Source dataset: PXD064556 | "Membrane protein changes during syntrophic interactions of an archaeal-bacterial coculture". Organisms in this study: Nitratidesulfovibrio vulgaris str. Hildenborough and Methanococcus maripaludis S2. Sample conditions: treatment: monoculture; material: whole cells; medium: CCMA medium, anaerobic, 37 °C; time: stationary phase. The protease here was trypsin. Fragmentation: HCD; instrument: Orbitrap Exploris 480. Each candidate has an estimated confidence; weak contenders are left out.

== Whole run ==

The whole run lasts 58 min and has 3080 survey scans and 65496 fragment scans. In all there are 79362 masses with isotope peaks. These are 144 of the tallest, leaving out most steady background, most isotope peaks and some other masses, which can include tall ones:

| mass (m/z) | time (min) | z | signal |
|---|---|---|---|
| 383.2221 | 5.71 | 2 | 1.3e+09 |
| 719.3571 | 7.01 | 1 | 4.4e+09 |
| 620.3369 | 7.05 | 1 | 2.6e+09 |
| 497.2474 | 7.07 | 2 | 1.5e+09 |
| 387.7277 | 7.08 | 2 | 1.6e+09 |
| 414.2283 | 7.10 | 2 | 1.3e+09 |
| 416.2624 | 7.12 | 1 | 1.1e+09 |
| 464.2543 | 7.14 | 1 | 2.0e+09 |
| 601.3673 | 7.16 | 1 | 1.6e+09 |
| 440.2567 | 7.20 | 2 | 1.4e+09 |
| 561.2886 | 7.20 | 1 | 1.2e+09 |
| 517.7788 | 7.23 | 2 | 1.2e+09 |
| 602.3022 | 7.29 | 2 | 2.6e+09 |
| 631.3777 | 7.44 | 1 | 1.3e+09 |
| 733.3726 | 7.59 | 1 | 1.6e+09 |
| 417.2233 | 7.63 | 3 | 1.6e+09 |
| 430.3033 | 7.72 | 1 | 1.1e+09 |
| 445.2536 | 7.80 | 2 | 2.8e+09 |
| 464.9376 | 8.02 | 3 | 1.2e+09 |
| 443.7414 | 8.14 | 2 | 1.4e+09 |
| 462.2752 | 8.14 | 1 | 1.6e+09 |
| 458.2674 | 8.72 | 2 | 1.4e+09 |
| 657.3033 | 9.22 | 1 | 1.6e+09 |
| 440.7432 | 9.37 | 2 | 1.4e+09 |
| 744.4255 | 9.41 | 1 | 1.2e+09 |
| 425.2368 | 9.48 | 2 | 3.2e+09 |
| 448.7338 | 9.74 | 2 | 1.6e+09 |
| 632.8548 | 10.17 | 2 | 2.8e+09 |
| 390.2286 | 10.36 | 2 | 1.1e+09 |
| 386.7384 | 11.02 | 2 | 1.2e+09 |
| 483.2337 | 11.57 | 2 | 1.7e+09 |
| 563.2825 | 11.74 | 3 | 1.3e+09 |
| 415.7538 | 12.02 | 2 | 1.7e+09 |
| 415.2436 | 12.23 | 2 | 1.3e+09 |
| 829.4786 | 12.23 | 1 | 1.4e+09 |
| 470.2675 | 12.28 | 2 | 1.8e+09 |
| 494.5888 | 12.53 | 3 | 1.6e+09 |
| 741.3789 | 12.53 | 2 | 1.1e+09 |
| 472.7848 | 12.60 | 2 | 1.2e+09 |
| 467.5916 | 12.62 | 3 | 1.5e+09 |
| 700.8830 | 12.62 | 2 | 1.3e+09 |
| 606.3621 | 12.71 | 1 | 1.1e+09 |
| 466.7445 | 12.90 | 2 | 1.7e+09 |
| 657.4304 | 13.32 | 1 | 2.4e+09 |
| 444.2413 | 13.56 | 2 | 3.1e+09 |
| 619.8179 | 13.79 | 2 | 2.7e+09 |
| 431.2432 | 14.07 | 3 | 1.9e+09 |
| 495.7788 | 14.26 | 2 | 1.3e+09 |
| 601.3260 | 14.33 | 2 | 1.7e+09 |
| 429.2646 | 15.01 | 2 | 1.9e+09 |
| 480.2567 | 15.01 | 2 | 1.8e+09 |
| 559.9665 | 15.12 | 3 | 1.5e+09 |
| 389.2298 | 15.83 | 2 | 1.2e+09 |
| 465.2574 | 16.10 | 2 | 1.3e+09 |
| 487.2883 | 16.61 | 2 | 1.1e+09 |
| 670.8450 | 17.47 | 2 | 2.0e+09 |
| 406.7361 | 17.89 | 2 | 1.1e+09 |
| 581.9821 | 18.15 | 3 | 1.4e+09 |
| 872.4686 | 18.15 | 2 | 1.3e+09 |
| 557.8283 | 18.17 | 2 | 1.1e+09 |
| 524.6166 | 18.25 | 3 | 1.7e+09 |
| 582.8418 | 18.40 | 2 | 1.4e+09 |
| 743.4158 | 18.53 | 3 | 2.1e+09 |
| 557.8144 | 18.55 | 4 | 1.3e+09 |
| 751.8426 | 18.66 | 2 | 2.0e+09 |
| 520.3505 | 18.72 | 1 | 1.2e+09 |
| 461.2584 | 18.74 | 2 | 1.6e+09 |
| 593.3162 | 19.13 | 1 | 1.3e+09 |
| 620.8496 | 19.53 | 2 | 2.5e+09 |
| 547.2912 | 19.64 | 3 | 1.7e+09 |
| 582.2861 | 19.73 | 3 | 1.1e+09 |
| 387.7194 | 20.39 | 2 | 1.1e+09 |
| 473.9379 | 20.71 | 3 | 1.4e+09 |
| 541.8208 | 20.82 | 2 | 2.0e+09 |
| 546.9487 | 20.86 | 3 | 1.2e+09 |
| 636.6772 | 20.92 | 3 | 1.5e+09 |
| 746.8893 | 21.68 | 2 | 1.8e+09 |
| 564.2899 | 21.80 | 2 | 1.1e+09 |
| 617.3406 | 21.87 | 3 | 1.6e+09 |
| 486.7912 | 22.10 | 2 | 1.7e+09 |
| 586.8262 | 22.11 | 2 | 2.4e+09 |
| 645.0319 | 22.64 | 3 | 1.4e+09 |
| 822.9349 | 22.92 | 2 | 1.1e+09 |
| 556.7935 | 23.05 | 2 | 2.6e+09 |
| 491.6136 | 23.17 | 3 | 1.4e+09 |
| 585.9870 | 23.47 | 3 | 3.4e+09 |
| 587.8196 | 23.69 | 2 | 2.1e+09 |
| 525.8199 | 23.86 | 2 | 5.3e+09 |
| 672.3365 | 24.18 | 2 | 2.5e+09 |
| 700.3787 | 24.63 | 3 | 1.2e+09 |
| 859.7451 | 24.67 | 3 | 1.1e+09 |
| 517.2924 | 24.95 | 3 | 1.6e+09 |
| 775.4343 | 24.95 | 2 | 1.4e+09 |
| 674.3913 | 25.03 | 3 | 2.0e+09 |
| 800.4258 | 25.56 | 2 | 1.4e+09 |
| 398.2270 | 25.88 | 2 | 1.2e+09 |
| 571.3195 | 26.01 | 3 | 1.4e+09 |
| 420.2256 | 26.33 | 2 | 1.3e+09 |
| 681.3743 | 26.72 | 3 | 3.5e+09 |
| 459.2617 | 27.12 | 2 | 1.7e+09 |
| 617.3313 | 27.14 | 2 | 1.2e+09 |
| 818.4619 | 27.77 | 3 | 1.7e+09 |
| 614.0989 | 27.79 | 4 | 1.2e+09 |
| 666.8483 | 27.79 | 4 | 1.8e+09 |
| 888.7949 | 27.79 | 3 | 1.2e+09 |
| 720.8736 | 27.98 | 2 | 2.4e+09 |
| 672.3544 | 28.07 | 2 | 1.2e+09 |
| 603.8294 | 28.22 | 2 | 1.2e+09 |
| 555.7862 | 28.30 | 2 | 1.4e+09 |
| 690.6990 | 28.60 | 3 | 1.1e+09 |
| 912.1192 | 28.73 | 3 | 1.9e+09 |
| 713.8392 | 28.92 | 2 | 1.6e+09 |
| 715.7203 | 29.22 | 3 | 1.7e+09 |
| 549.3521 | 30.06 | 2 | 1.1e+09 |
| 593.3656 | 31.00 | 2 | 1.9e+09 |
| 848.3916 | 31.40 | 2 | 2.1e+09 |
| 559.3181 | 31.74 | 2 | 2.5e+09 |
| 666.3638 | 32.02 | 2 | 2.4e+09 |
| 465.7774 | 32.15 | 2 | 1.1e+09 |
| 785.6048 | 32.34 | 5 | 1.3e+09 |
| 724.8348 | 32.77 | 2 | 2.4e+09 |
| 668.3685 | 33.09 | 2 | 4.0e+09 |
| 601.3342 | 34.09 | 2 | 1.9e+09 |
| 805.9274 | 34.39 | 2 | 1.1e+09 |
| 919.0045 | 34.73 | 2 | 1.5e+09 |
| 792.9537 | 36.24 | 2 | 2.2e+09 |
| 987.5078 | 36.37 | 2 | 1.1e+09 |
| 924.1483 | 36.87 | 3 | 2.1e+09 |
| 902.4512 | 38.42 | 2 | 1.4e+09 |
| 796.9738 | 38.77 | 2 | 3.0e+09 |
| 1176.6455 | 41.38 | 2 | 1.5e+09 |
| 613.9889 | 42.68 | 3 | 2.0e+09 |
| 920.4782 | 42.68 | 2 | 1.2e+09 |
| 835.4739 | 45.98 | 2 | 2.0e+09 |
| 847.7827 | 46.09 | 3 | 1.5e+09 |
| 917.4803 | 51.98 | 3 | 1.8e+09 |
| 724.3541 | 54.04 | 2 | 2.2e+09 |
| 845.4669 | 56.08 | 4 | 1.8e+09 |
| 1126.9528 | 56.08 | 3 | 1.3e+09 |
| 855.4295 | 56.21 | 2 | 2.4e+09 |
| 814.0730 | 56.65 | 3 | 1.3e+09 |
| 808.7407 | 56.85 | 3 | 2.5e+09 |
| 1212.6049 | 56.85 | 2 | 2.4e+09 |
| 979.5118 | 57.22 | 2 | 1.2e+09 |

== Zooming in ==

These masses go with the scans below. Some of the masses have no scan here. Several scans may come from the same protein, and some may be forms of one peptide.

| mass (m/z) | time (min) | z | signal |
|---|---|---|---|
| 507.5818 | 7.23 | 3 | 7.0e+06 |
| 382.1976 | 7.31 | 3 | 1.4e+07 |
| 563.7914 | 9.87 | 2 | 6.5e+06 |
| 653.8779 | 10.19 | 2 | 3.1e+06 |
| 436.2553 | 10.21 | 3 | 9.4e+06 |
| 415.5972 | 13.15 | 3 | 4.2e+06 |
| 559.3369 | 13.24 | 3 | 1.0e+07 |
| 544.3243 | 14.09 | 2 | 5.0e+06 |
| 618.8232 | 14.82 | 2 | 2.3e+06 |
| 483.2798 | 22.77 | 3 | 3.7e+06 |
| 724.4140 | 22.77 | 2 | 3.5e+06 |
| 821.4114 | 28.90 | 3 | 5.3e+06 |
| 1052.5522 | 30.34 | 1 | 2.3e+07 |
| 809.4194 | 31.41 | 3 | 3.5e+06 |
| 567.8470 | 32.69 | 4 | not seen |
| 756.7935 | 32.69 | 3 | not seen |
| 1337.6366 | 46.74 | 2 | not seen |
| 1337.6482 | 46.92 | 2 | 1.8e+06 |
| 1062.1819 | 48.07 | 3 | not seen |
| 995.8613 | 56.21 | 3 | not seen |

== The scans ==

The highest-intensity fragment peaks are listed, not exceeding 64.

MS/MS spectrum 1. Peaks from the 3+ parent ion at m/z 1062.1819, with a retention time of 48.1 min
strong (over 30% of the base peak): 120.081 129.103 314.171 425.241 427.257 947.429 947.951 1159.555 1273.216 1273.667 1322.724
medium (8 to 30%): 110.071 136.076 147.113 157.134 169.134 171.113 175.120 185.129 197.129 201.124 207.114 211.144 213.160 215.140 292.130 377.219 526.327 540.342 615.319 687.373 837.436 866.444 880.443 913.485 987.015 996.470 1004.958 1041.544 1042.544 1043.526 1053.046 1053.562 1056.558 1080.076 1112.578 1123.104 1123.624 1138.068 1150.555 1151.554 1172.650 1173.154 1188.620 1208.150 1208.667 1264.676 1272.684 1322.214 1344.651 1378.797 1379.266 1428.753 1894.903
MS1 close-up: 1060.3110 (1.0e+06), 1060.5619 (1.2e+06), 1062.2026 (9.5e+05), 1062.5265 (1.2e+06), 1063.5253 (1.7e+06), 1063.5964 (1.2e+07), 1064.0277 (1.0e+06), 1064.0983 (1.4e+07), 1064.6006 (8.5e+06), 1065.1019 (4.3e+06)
What it could be:
1) SFGLFSNIPVLDPSNSQEAYEMTKYAFK at M+1 (0.55)
2) SFGLFSN[+0.9840]IPVLDPSNSQEAYEMTKYAFK (0.05)
Source protein: Indolepyruvate oxidoreductase subunit IorA (iorA1, Q6M0F5), if the peptide is right
Annotated peaks under the best match: 120.081 is imm F | 129.103 is y1-H2O+ | 136.076 is imm Y | 147.113 is y1+ | 207.114 is a2+ | 292.130 is b3+ | 425.241 is internal PVLD | 866.444 is b8+ | 1004.958 is y17++ | 1150.555 is y20-H2O++ | 1159.555 is y20++

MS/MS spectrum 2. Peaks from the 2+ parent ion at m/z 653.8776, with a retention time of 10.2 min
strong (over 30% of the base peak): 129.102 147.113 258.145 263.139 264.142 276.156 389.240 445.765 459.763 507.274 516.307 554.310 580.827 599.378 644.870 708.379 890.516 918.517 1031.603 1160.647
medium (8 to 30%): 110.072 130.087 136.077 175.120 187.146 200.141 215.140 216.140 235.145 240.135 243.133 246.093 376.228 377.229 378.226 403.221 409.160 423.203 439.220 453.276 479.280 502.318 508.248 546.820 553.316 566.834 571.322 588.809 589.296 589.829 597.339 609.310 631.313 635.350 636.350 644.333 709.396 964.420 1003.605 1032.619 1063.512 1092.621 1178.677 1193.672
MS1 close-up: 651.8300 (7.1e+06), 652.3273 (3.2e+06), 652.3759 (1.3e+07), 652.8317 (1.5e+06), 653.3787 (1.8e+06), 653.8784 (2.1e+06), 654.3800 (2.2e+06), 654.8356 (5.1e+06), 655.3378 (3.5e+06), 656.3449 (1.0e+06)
What it could be:
1) LTAERHPILEK (0.99)
Source protein: Indolepyruvate oxidoreductase subunit IorA (iorA1, Q6M0F5)
Annotated peaks: 110.072 is imm H | 129.102 is y1-H2O+ | 130.087 is y1-NH3+ | 147.113 is y1+ | 187.146 is a2+ | 215.140 is b2+ | 243.133 is internal LE | 258.145 is y2-H2O+ | 276.156 is y2+ | 389.240 is y3+ | 403.221 is b7++ | 453.276 is internal PILE | 459.763 is b8++ | 516.307 is b9++ | 553.316 is b5-H2O+ | 571.322 is b5+ | 580.827 is b10++ | 597.339 is y10++ | 599.378 is y5+ | 644.870 is precursor-H2O++ | 708.379 is b6+ | 918.517 is b8+ | 1003.605 is a9+ | 1031.603 is b9+ | 1092.621 is y9+ | 1160.647 is b10+ | 1193.672 is y10+

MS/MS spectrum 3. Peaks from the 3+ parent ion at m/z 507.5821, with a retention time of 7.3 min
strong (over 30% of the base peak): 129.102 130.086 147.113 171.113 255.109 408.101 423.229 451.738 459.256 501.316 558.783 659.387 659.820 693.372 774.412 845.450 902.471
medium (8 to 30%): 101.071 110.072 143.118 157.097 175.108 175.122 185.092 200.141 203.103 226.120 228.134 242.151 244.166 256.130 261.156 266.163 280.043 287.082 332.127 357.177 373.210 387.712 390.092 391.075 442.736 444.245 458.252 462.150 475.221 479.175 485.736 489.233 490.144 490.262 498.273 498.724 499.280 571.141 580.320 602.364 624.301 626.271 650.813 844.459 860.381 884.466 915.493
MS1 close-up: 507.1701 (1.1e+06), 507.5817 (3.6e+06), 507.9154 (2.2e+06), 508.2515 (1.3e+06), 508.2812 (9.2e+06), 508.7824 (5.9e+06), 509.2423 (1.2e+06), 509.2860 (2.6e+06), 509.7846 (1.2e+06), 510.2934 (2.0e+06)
What it could be:
1) TTAMTGHQPHPGTGK (0.90)
Source protein: Indolepyruvate oxidoreductase subunit IorA (iorA1, Q6M0F5)
Annotated peaks: 101.071 is imm Q | 110.072 is imm H | 129.102 is y1-H2O+ | 130.086 is y1-NH3+ | 147.113 is y1+ | 175.108 is a2+ | 185.092 is b2-H2O+ | 203.103 is b2+ | 256.130 is b3-H2O+ | 459.256 is y5+ | 558.783 is y11++ | 624.301 is y12++ | 650.813 is y13-H2O++ | 659.820 is y13++ | 693.372 is y7+

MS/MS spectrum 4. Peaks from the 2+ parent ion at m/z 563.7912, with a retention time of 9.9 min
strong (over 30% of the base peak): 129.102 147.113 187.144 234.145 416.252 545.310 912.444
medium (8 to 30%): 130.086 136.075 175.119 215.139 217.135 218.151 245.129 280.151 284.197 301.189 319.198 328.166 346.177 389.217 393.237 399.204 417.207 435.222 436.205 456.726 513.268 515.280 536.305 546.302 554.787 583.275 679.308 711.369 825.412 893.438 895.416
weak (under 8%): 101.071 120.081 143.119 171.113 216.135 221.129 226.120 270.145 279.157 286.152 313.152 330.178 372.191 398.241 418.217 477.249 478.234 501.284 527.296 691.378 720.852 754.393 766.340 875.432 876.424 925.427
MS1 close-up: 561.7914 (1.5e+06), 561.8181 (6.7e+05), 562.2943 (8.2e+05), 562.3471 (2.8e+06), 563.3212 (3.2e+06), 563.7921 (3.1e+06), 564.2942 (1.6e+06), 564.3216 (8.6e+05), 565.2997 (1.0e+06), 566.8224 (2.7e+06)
What it could be:
1) TLSNKFSDSK (0.99)
Source protein: Indolepyruvate oxidoreductase subunit IorA (iorA1, Q6M0F5)
Annotated peaks: 120.081 is imm F | 129.102 is y1-H2O+ | 130.086 is y1-NH3+ | 147.113 is y1+ | 187.144 is a2+ | 215.139 is b2+ | 216.135 is y2-H2O+ | 234.145 is y2+ | 330.178 is internal SNK | 436.205 is y4+ | 456.726 is y8++ | 477.249 is internal SNKF | 478.234 is internal KFSD | 513.268 is y9++ | 554.787 is precursor-H2O++ | 583.275 is y5+ | 691.378 is b6+ | 711.369 is y6+ | 825.412 is y7+ | 875.432 is b8-H2O+ | 893.438 is b8+ | 895.416 is y8-NH3+ | 912.444 is y8+

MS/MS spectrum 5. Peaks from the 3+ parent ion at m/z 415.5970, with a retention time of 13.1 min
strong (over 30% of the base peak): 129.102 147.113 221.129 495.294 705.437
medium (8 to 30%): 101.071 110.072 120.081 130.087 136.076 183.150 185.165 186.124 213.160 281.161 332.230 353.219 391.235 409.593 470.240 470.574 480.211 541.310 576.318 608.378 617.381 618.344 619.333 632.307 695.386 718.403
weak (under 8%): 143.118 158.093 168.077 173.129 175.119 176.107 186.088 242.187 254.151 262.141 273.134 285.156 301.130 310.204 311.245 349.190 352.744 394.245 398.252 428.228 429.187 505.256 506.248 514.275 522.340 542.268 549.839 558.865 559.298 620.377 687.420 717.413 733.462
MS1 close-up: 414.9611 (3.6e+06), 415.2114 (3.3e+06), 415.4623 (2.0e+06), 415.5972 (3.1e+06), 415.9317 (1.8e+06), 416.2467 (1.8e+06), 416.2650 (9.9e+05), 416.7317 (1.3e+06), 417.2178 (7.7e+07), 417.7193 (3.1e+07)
What it could be:
1) QGILKPIYGKK (0.99)
Source protein: Indolepyruvate oxidoreductase subunit IorA (iorA1, Q6M0F5)
Annotated peaks: 101.071 is a1+ | 129.102 is y1-H2O+ | 130.087 is y1-NH3+ | 136.076 is imm Y | 147.113 is y1+ | 158.093 is a2+ | 168.077 is b2-H2O+ | 186.088 is b2+ | 281.161 is b3-H2O+ | 310.204 is b6-H2O++ | 332.230 is y3+ | 349.190 is internal YGK | 353.219 is y6++ | 394.245 is b4-H2O+ | 409.593 is precursor-H2O+++ | 495.294 is y4+ | 522.340 is b5-H2O+ | 549.839 is b10++ | 558.865 is y10++ | 608.378 is y5+ | 620.377 is b6-NH3+ | 705.437 is y6+ | 733.462 is b7-NH3+

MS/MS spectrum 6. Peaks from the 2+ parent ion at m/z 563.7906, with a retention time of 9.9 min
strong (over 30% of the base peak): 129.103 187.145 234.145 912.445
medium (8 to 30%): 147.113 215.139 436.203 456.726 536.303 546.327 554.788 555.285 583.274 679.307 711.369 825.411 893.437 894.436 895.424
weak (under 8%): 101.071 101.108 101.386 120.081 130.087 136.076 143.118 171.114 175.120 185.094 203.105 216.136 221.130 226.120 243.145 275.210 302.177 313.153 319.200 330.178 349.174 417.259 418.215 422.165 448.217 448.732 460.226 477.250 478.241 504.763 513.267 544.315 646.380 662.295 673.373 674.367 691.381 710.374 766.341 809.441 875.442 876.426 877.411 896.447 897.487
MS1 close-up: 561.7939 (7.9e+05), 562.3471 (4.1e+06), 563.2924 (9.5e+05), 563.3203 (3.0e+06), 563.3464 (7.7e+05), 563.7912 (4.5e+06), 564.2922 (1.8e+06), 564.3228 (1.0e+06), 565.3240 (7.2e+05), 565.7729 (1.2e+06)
Same precursor as scan 4 and at about the same time. The peaks in common include scan 4's y2+, y4+, y5+, y6+, y7+, y8+, y8++ and y9++.
What it could be:
1) TLSNKFSDSK (0.99)
Source protein: Indolepyruvate oxidoreductase subunit IorA (iorA1, Q6M0F5)
Annotated peaks: 101.108 is imm K | 120.081 is imm F | 129.103 is y1-H2O+ | 130.087 is y1-NH3+ | 147.113 is y1+ | 187.145 is a2+ | 215.139 is b2+ | 216.136 is y2-H2O+ | 234.145 is y2+ | 243.145 is internal NK | 330.178 is internal SNK | 349.174 is y3+ | 436.203 is y4+ | 448.217 is y8-NH3++ | 456.726 is y8++ | 477.250 is internal SNKF | 513.267 is y9++ | 544.315 is b5+ | 554.788 is precursor-H2O++ | 555.285 is precursor-H2O++ 13C | 583.274 is y5+ | 673.373 is b6-H2O+ | 691.381 is b6+ | 711.369 is y6+ | 825.411 is y7+ | 893.437 is b8+ | 894.436 is y8-H2O+ | 895.424 is y8-NH3+ | 912.445 is y8+

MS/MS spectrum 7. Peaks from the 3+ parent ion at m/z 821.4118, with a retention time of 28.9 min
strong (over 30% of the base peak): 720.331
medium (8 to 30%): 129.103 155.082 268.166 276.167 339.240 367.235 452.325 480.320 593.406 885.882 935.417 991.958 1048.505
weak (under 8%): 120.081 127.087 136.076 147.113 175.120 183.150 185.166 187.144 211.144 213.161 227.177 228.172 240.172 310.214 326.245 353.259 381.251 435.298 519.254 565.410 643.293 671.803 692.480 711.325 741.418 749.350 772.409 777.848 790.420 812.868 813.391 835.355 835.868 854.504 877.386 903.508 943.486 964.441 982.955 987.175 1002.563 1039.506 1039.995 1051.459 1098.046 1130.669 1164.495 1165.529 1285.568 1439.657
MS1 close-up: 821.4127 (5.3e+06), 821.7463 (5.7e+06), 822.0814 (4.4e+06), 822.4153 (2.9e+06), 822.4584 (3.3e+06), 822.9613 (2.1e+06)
What it could be:
1) GPLVLLVTDDPGPHSSQTEQDTR (0.85)
2) GPLVILVTDDPGPHSSQTEQDTR (0.15)
Source protein: Indolepyruvate oxidoreductase subunit IorA (iorA1, Q6M0F5)
Annotated peaks under the best match: 127.087 is a2+ | 155.082 is b2+ | 175.120 is y1+ | 183.150 is internal PL-CO | 185.166 is internal LV-CO | 211.144 is internal PL | 213.161 is internal LV | 227.177 is internal LL | 240.172 is a3+ | 268.166 is b3+ | 276.167 is y2+ | 310.214 is internal PLV | 326.245 is internal LVL | 339.240 is a4+ | 367.235 is b4+ | 452.325 is a5+ | 480.320 is b5+ | 519.254 is y4+ | 565.410 is a6+ | 593.406 is b6+ | 643.293 is y11++ | 671.803 is y12++ | 692.480 is b7+ | 711.325 is y13-H2O++ | 720.331 is y13++ | 749.350 is y6+ | 777.848 is y14++ | 835.355 is y15++ | 885.882 is y16++ | 935.417 is y17++ | 964.441 is y8+ | 982.955 is y18-H2O++ | 991.958 is y18++ | 1039.506 is y19-H2O++ | 1039.995 is y19-NH3++ | 1048.505 is y19++ | 1051.459 is y9+ | 1098.046 is y20++ | 1285.568 is y11+ | 1439.657 is y13+

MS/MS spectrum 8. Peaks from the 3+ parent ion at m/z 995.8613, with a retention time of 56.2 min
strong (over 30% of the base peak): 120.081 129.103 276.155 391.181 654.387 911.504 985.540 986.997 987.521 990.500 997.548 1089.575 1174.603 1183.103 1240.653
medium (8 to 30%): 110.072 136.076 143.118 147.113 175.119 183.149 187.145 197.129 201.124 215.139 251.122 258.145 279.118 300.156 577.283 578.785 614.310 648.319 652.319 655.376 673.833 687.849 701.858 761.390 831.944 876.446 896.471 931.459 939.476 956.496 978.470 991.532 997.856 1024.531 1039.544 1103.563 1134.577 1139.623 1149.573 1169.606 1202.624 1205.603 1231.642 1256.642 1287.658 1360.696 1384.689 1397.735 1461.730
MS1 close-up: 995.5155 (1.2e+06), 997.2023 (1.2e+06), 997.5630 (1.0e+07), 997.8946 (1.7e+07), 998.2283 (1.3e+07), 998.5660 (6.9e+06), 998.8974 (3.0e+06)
What it could be: no peptide assigned

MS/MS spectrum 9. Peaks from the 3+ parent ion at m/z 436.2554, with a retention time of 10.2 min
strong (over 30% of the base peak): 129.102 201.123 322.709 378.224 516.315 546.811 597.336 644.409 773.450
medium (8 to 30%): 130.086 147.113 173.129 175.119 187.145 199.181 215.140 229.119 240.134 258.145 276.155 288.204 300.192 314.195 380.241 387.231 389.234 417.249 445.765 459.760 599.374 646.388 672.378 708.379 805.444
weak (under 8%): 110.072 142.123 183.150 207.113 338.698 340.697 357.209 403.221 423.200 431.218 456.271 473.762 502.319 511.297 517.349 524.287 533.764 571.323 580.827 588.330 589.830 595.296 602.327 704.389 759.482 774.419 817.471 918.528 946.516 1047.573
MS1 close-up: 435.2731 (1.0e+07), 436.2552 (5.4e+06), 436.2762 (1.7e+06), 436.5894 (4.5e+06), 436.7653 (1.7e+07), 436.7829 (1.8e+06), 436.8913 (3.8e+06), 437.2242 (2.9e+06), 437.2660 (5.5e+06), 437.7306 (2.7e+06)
The same neutral mass as scan 2, at another charge and at about the same time. The peaks in common include scan 2's b8+, b8++, b10++, y1+, y2+, y3+, y5+ and y10++.
What it could be:
1) LTAERHPILEK (0.99)
Source protein: Indolepyruvate oxidoreductase subunit IorA (iorA1, Q6M0F5)
Annotated peaks: 110.072 is imm H | 129.102 is y1-H2O+ | 130.086 is y1-NH3+ | 147.113 is y1+ | 187.145 is a2+ | 215.140 is b2+ | 258.145 is y2-H2O+ | 276.155 is y2+ | 300.192 is y5++ | 389.234 is y3+ | 403.221 is b7++ | 459.760 is b8++ | 502.319 is y4+ | 511.297 is y8++ | 546.811 is y9++ | 571.323 is b5+ | 580.827 is b10++ | 588.330 is y10-H2O++ | 597.336 is y10++ | 599.374 is y5+ | 708.379 is b6+ | 805.444 is b7+ | 918.528 is b8+

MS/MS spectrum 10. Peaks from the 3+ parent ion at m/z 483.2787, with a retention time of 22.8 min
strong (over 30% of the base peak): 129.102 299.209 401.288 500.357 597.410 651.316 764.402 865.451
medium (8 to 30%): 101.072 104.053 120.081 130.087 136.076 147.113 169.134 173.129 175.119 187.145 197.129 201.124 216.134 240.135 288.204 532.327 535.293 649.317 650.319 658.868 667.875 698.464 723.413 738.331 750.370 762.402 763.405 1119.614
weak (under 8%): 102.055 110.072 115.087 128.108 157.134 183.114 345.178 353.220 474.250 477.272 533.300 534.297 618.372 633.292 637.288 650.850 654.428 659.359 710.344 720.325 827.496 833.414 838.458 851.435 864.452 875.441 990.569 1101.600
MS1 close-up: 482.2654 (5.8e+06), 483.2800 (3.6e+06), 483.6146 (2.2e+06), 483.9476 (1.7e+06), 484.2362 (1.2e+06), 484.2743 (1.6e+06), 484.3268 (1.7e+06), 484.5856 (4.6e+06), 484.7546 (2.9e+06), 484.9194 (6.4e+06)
What it could be:
1) ISKEYETPVILR (0.99)
Source protein: Indolepyruvate oxidoreductase subunit IorA (iorA1, Q6M0F5)
Annotated peaks: 102.055 is imm E | 136.076 is imm Y | 169.134 is internal PV-CO | 173.129 is a2+ | 175.119 is y1+ | 183.114 is b2-H2O+ | 197.129 is internal PV | 201.124 is b2+ | 216.134 is internal SK | 288.204 is y2+ | 299.209 is y5++ | 345.178 is internal SKE | 401.288 is y3+ | 477.272 is precursor-H2O+++ | 500.357 is y4+ | 597.410 is y5+ | 658.868 is y11-H2O++ | 659.359 is y11-NH3++ | 667.875 is y11++ | 698.464 is y6+ | 750.370 is b6+ | 827.496 is y7+ | 833.414 is b7-H2O+ | 990.569 is y8+ | 1101.600 is y9-H2O+ | 1119.614 is y9+

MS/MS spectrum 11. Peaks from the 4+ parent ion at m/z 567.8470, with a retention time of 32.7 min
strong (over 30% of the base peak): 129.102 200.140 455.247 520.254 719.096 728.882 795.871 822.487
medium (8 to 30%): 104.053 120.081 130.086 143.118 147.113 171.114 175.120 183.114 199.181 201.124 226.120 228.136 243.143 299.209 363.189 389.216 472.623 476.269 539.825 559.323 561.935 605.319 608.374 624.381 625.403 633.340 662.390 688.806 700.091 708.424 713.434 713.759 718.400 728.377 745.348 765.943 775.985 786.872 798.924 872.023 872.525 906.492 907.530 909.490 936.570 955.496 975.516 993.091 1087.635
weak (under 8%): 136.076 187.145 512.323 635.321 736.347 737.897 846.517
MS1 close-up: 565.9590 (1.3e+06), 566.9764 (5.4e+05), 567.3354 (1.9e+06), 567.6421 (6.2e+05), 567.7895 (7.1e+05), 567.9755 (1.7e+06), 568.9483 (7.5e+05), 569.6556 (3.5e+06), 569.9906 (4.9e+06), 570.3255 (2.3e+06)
What it could be:
1) IGINKVLDSLKLQKLEISEK (0.99)
Source protein: Indolepyruvate oxidoreductase subunit IorA (iorA1, Q6M0F5)
Annotated peaks: 129.102 is y1-H2O+ | 130.086 is y1-NH3+ | 143.118 is a2+ | 147.113 is y1+ | 171.114 is b2+ | 363.189 is y3+ | 472.623 is y12+++ | 476.269 is y4+ | 605.319 is y5+ | 608.374 is y10++ | 624.381 is y16+++ | 625.403 is b6+ | 662.390 is y17+++ | 700.091 is y18+++ | 708.424 is y12++ | 718.400 is y6+ | 719.096 is y19+++ | 765.943 is y13++ | 775.985 is b14++ | 822.487 is y14++ | 872.023 is y15++ | 872.525 is y15++ 13C | 993.091 is y17++ | 1087.635 is y9+

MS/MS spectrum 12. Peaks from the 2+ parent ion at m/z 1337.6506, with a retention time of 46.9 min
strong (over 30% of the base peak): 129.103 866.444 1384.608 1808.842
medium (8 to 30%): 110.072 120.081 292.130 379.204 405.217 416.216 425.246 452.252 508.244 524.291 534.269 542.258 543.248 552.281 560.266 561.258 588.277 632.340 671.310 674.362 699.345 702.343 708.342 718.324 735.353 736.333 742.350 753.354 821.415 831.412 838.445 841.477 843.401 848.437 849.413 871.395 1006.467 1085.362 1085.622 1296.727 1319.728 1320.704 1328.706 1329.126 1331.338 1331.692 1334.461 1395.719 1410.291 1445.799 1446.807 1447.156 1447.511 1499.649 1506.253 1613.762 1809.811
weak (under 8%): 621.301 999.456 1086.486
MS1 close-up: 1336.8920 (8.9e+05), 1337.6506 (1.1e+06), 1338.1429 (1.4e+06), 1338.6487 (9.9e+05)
What it could be:
1) SFGLFSNIPVLDPSNSQEAYEMTK (0.99)
Source protein: Indolepyruvate oxidoreductase subunit IorA (iorA1, Q6M0F5)
Annotated peaks: 120.081 is imm F | 129.103 is y1-H2O+ | 292.130 is b3+ | 379.204 is y3+ | 405.217 is b4+ | 508.244 is y4+ | 524.291 is a5+ | 534.269 is b5-H2O+ | 552.281 is b5+ | 621.301 is b6-H2O+ | 671.310 is y5+ | 735.353 is b7-H2O+ | 736.333 is b7-NH3+ | 742.350 is y6+ | 753.354 is b7+ | 838.445 is a8+ | 848.437 is b8-H2O+ | 849.413 is b8-NH3+ | 866.444 is b8+ | 871.395 is y7+ | 999.456 is y8+ | 1086.486 is y9+ | 1329.126 is precursor-NH3++ | 1384.608 is y12+ | 1499.649 is y13+ | 1808.842 is y16+

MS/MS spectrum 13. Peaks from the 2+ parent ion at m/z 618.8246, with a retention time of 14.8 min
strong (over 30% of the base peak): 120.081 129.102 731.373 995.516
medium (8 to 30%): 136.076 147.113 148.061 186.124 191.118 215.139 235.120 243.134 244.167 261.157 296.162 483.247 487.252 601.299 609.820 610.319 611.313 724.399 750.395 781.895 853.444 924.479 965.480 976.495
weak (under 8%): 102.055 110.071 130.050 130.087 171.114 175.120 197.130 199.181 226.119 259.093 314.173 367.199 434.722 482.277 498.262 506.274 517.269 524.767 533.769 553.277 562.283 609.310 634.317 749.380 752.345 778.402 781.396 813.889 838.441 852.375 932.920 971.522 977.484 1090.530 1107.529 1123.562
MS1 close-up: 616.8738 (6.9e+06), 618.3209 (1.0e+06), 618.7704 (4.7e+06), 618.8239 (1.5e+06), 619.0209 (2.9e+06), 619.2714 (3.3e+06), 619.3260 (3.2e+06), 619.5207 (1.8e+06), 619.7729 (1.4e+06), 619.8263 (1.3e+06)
What it could be:
1) IGTPHPFPENK (0.99)
Source protein: Indolepyruvate oxidoreductase subunit IorA (iorA1, Q6M0F5)
Annotated peaks: 102.055 is imm E | 110.071 is imm H | 120.081 is imm F | 129.102 is y1-H2O+ | 130.087 is y1-NH3+ | 147.113 is y1+ | 171.114 is b2+ | 235.120 is internal PH | 244.167 is a3+ | 261.157 is y2+ | 434.722 is y7++ | 483.247 is y8++ | 487.252 is y4+ | 506.274 is b5+ | 524.767 is y9-H2O++ | 533.769 is y9++ | 553.277 is y10-H2O++ | 562.283 is y10++ | 609.820 is precursor-H2O++ | 610.319 is precursor-NH3++ | 634.317 is y5+ | 731.373 is y6+ | 750.395 is b7+ | 965.480 is y8+ | 976.495 is b9+ | 1090.530 is b10+ | 1123.562 is y10+

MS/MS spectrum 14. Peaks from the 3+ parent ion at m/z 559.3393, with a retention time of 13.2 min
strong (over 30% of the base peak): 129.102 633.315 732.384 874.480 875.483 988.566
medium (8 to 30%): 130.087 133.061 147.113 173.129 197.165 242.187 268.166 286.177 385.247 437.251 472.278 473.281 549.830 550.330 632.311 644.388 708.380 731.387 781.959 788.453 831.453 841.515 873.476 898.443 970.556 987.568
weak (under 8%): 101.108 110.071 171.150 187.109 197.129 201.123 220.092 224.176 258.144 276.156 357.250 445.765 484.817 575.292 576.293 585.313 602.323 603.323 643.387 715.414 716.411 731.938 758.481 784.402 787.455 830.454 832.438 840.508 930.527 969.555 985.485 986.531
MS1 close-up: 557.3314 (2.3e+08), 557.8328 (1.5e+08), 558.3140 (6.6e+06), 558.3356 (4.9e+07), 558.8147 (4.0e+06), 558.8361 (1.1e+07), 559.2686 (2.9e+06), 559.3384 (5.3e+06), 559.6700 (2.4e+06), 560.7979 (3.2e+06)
Compared with scan 9, the neutral mass is about 369.25 Da heavier. The peaks in common include scan 9's b6+ and y1+. Shifted by that mass, divided by the ion's charge: that scan's y3+ to 758.481 (y6+ here), y5++ to 484.817 (y8++ here), y10++ to 781.959 (y13++ here).
What it could be:
1) LTAERHPILEKLQK (0.90)
Source protein: Indolepyruvate oxidoreductase subunit IorA (iorA1, Q6M0F5)
Annotated peaks: 101.108 is imm K | 110.071 is imm H | 129.102 is y1-H2O+ | 130.087 is y1-NH3+ | 147.113 is y1+ | 197.129 is b2-H2O+ | 258.144 is y2-NH3+ | 268.166 is b3-H2O+ | 286.177 is b3+ | 484.817 is y8++ | 708.380 is b6+ | 758.481 is y6+ | 781.959 is y13++
Further peaks fit a co-eluting peptide: VSVVVGGGNTAR (2+), giving 187.109 is b2+ | 385.247 is b4+ | 575.292 is y6+ | 632.311 is y7+ | 830.454 is y9+

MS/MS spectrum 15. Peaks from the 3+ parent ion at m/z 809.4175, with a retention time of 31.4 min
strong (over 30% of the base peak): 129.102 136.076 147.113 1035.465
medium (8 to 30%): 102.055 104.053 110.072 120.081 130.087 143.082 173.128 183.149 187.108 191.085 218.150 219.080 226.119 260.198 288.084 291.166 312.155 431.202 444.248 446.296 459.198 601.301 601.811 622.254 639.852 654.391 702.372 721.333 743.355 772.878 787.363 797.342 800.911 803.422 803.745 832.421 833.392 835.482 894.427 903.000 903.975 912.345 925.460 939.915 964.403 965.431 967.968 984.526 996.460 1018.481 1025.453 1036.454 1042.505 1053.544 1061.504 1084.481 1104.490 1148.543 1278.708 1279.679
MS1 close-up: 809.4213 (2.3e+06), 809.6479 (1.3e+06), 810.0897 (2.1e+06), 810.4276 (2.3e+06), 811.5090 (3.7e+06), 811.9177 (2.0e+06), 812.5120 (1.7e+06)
What it could be:
1) ASYHYVNEAISNNKELFSVLK (0.99)
Source protein: Indolepyruvate oxidoreductase subunit IorA (iorA1, Q6M0F5)
Annotated peaks: 102.055 is imm E | 110.072 is imm H | 120.081 is imm F | 129.102 is y1-H2O+ | 130.087 is y1-NH3+ | 136.076 is imm Y | 147.113 is y1+ | 260.198 is y2+ | 431.202 is a4+ | 446.296 is y4+ | 459.198 is b4+ | 622.254 is b5+ | 639.852 is y11++ | 702.372 is y18+++ | 721.333 is b6+ | 787.363 is b14-H2O++ | 803.422 is precursor-H2O+++ | 803.745 is precursor-NH3+++ | 835.482 is y7+ | 903.000 is y16++ | 964.403 is b8+ | 984.526 is y17++ | 1035.465 is b9+ | 1148.543 is b10+ | 1278.708 is y11+

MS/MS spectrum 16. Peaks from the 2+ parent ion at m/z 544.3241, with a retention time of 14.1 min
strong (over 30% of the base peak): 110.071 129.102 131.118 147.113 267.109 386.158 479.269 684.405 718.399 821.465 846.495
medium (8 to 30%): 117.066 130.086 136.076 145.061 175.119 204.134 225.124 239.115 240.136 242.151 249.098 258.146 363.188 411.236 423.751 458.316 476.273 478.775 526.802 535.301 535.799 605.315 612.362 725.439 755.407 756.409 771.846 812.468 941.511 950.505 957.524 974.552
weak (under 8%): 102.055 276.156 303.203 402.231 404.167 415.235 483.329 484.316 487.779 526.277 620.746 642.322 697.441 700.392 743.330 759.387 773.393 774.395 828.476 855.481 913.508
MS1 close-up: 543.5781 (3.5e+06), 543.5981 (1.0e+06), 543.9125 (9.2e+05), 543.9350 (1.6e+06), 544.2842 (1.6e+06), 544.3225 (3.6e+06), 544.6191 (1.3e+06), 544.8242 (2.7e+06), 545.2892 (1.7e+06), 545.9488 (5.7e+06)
Relative to scan 11, the neutral mass is about 1180.73 Da lighter. Recurring here: scan 11's y1+, y3+, y4+, y5+ and y6+.
What it could be:
1) LQKLEISEK (0.99)
Source protein: Indolepyruvate oxidoreductase subunit IorA (iorA1, Q6M0F5)
Annotated peaks: 102.055 is imm E | 129.102 is y1-H2O+ | 130.086 is y1-NH3+ | 147.113 is y1+ | 225.124 is b2-NH3+ | 242.151 is b2+ | 258.146 is y2-H2O+ | 276.156 is y2+ | 363.188 is y3+ | 415.235 is y7-NH3++ | 423.751 is y7++ | 476.273 is y4+ | 478.775 is y8-H2O++ | 479.269 is y8-NH3++ | 483.329 is b4+ | 484.316 is internal KLEI | 487.779 is y8++ | 605.315 is y5+ | 700.392 is y6-H2O+ | 718.399 is y6+ | 846.495 is y7+ | 957.524 is y8-NH3+ | 974.552 is y8+

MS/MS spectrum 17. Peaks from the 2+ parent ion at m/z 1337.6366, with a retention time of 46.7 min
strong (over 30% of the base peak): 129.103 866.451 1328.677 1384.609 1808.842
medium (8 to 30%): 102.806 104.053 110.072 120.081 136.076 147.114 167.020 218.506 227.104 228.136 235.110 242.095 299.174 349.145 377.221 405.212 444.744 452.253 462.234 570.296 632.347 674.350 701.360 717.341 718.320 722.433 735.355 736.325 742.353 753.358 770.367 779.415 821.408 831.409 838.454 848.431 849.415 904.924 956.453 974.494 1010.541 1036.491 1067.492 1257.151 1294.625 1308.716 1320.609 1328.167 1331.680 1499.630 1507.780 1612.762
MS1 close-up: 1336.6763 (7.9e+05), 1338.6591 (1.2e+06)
The same precursor as scan 12 and at about the same time. The peaks in common include that scan's b4+, b7+, b8+, y6+, y12+, y13+ and y16+.
What it could be:
1) SFGLFSNIPVLDPSNSQEAYEMTK (0.90)
Source protein: Indolepyruvate oxidoreductase subunit IorA (iorA1, Q6M0F5)
Annotated peaks: 104.053 is imm M | 120.081 is imm F | 129.103 is y1-H2O+ | 136.076 is imm Y | 147.114 is y1+ | 228.136 is internal NI | 235.110 is b2+ | 377.221 is a4+ | 405.212 is b4+ | 462.234 is internal LFSN | 735.355 is b7-H2O+ | 736.325 is b7-NH3+ | 742.353 is y6+ | 753.358 is b7+ | 848.431 is b8-H2O+ | 849.415 is b8-NH3+ | 866.451 is b8+ | 904.924 is y16++ | 1384.609 is y12+ | 1499.630 is y13+ | 1808.842 is y16+

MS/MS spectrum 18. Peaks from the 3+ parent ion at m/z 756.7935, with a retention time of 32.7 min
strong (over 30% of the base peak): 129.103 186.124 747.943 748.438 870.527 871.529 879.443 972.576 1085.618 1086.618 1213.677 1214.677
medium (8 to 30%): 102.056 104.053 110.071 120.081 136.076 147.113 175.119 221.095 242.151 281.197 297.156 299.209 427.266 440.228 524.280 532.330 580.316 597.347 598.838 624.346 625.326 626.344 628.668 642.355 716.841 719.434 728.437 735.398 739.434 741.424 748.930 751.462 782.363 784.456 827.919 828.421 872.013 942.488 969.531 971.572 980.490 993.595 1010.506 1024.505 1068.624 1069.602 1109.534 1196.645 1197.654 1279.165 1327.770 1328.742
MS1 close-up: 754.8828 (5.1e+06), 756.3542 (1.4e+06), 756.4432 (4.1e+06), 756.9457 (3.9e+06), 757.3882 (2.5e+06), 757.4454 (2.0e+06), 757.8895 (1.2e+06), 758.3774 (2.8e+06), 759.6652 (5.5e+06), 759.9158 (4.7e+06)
What it could be:
1) IGINKVLDSLKLQKLEISEK (0.60)
Source protein: Indolepyruvate oxidoreductase subunit IorA (iorA1, Q6M0F5), if the peptide is right
Annotated peaks: 102.056 is imm E | 129.103 is y1-H2O+ | 147.113 is y1+ | 427.266 is b8++ | 872.013 is y15++

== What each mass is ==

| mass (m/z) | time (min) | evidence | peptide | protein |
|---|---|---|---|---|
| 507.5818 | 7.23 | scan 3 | TTAMTGHQPHPGTGK | iorA1 |
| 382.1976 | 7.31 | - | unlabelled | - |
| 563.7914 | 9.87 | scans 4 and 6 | TLSNKFSDSK | iorA1 |
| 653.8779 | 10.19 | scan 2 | LTAERHPILEK | iorA1 |
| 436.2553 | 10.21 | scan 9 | LTAERHPILEK | iorA1 |
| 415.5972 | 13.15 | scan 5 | QGILKPIYGKK | iorA1 |
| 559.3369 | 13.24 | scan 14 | LTAERHPILEKLQK | iorA1 |
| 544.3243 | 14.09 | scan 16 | LQKLEISEK | iorA1 |
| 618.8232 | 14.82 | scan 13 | IGTPHPFPENK | iorA1 |
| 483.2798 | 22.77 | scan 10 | ISKEYETPVILR | iorA1 |
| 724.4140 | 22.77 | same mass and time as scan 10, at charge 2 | ISKEYETPVILR | iorA1 |
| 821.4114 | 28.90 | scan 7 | GPLVLLVTDDPGPHSSQTEQDTR | iorA1 |
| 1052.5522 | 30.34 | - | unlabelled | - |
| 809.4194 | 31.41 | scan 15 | ASYHYVNEAISNNKELFSVLK | iorA1 |
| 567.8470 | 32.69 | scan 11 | IGINKVLDSLKLQKLEISEK | iorA1 |
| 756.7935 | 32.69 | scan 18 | IGINKVLDSLKLQKLEISEK (uncertain) | iorA1, if the peptide is right |
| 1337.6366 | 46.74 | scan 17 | SFGLFSNIPVLDPSNSQEAYEMTK | iorA1 |
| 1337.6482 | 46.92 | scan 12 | SFGLFSNIPVLDPSNSQEAYEMTK | iorA1 |
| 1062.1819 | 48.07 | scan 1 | SFGLFSNIPVLDPSNSQEAYEMTKYAFK at M+1 (uncertain) | iorA1, if the peptide is right |
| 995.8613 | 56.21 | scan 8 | unlabelled | - |

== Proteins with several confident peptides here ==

- Scans 2, 3, 4, 5, 6, 7, 9, 10, 11, 12, 13, 14, 15, 16 and 17: 12 peptides of Indolepyruvate oxidoreductase subunit IorA (iorA1, Q6M0F5). These scans cover residues 100-146, 151-162, 201-224, 241-272, 304-314, 331-350 and 475-489 of its 612 residues. Scans 1 and 18 may belong here too.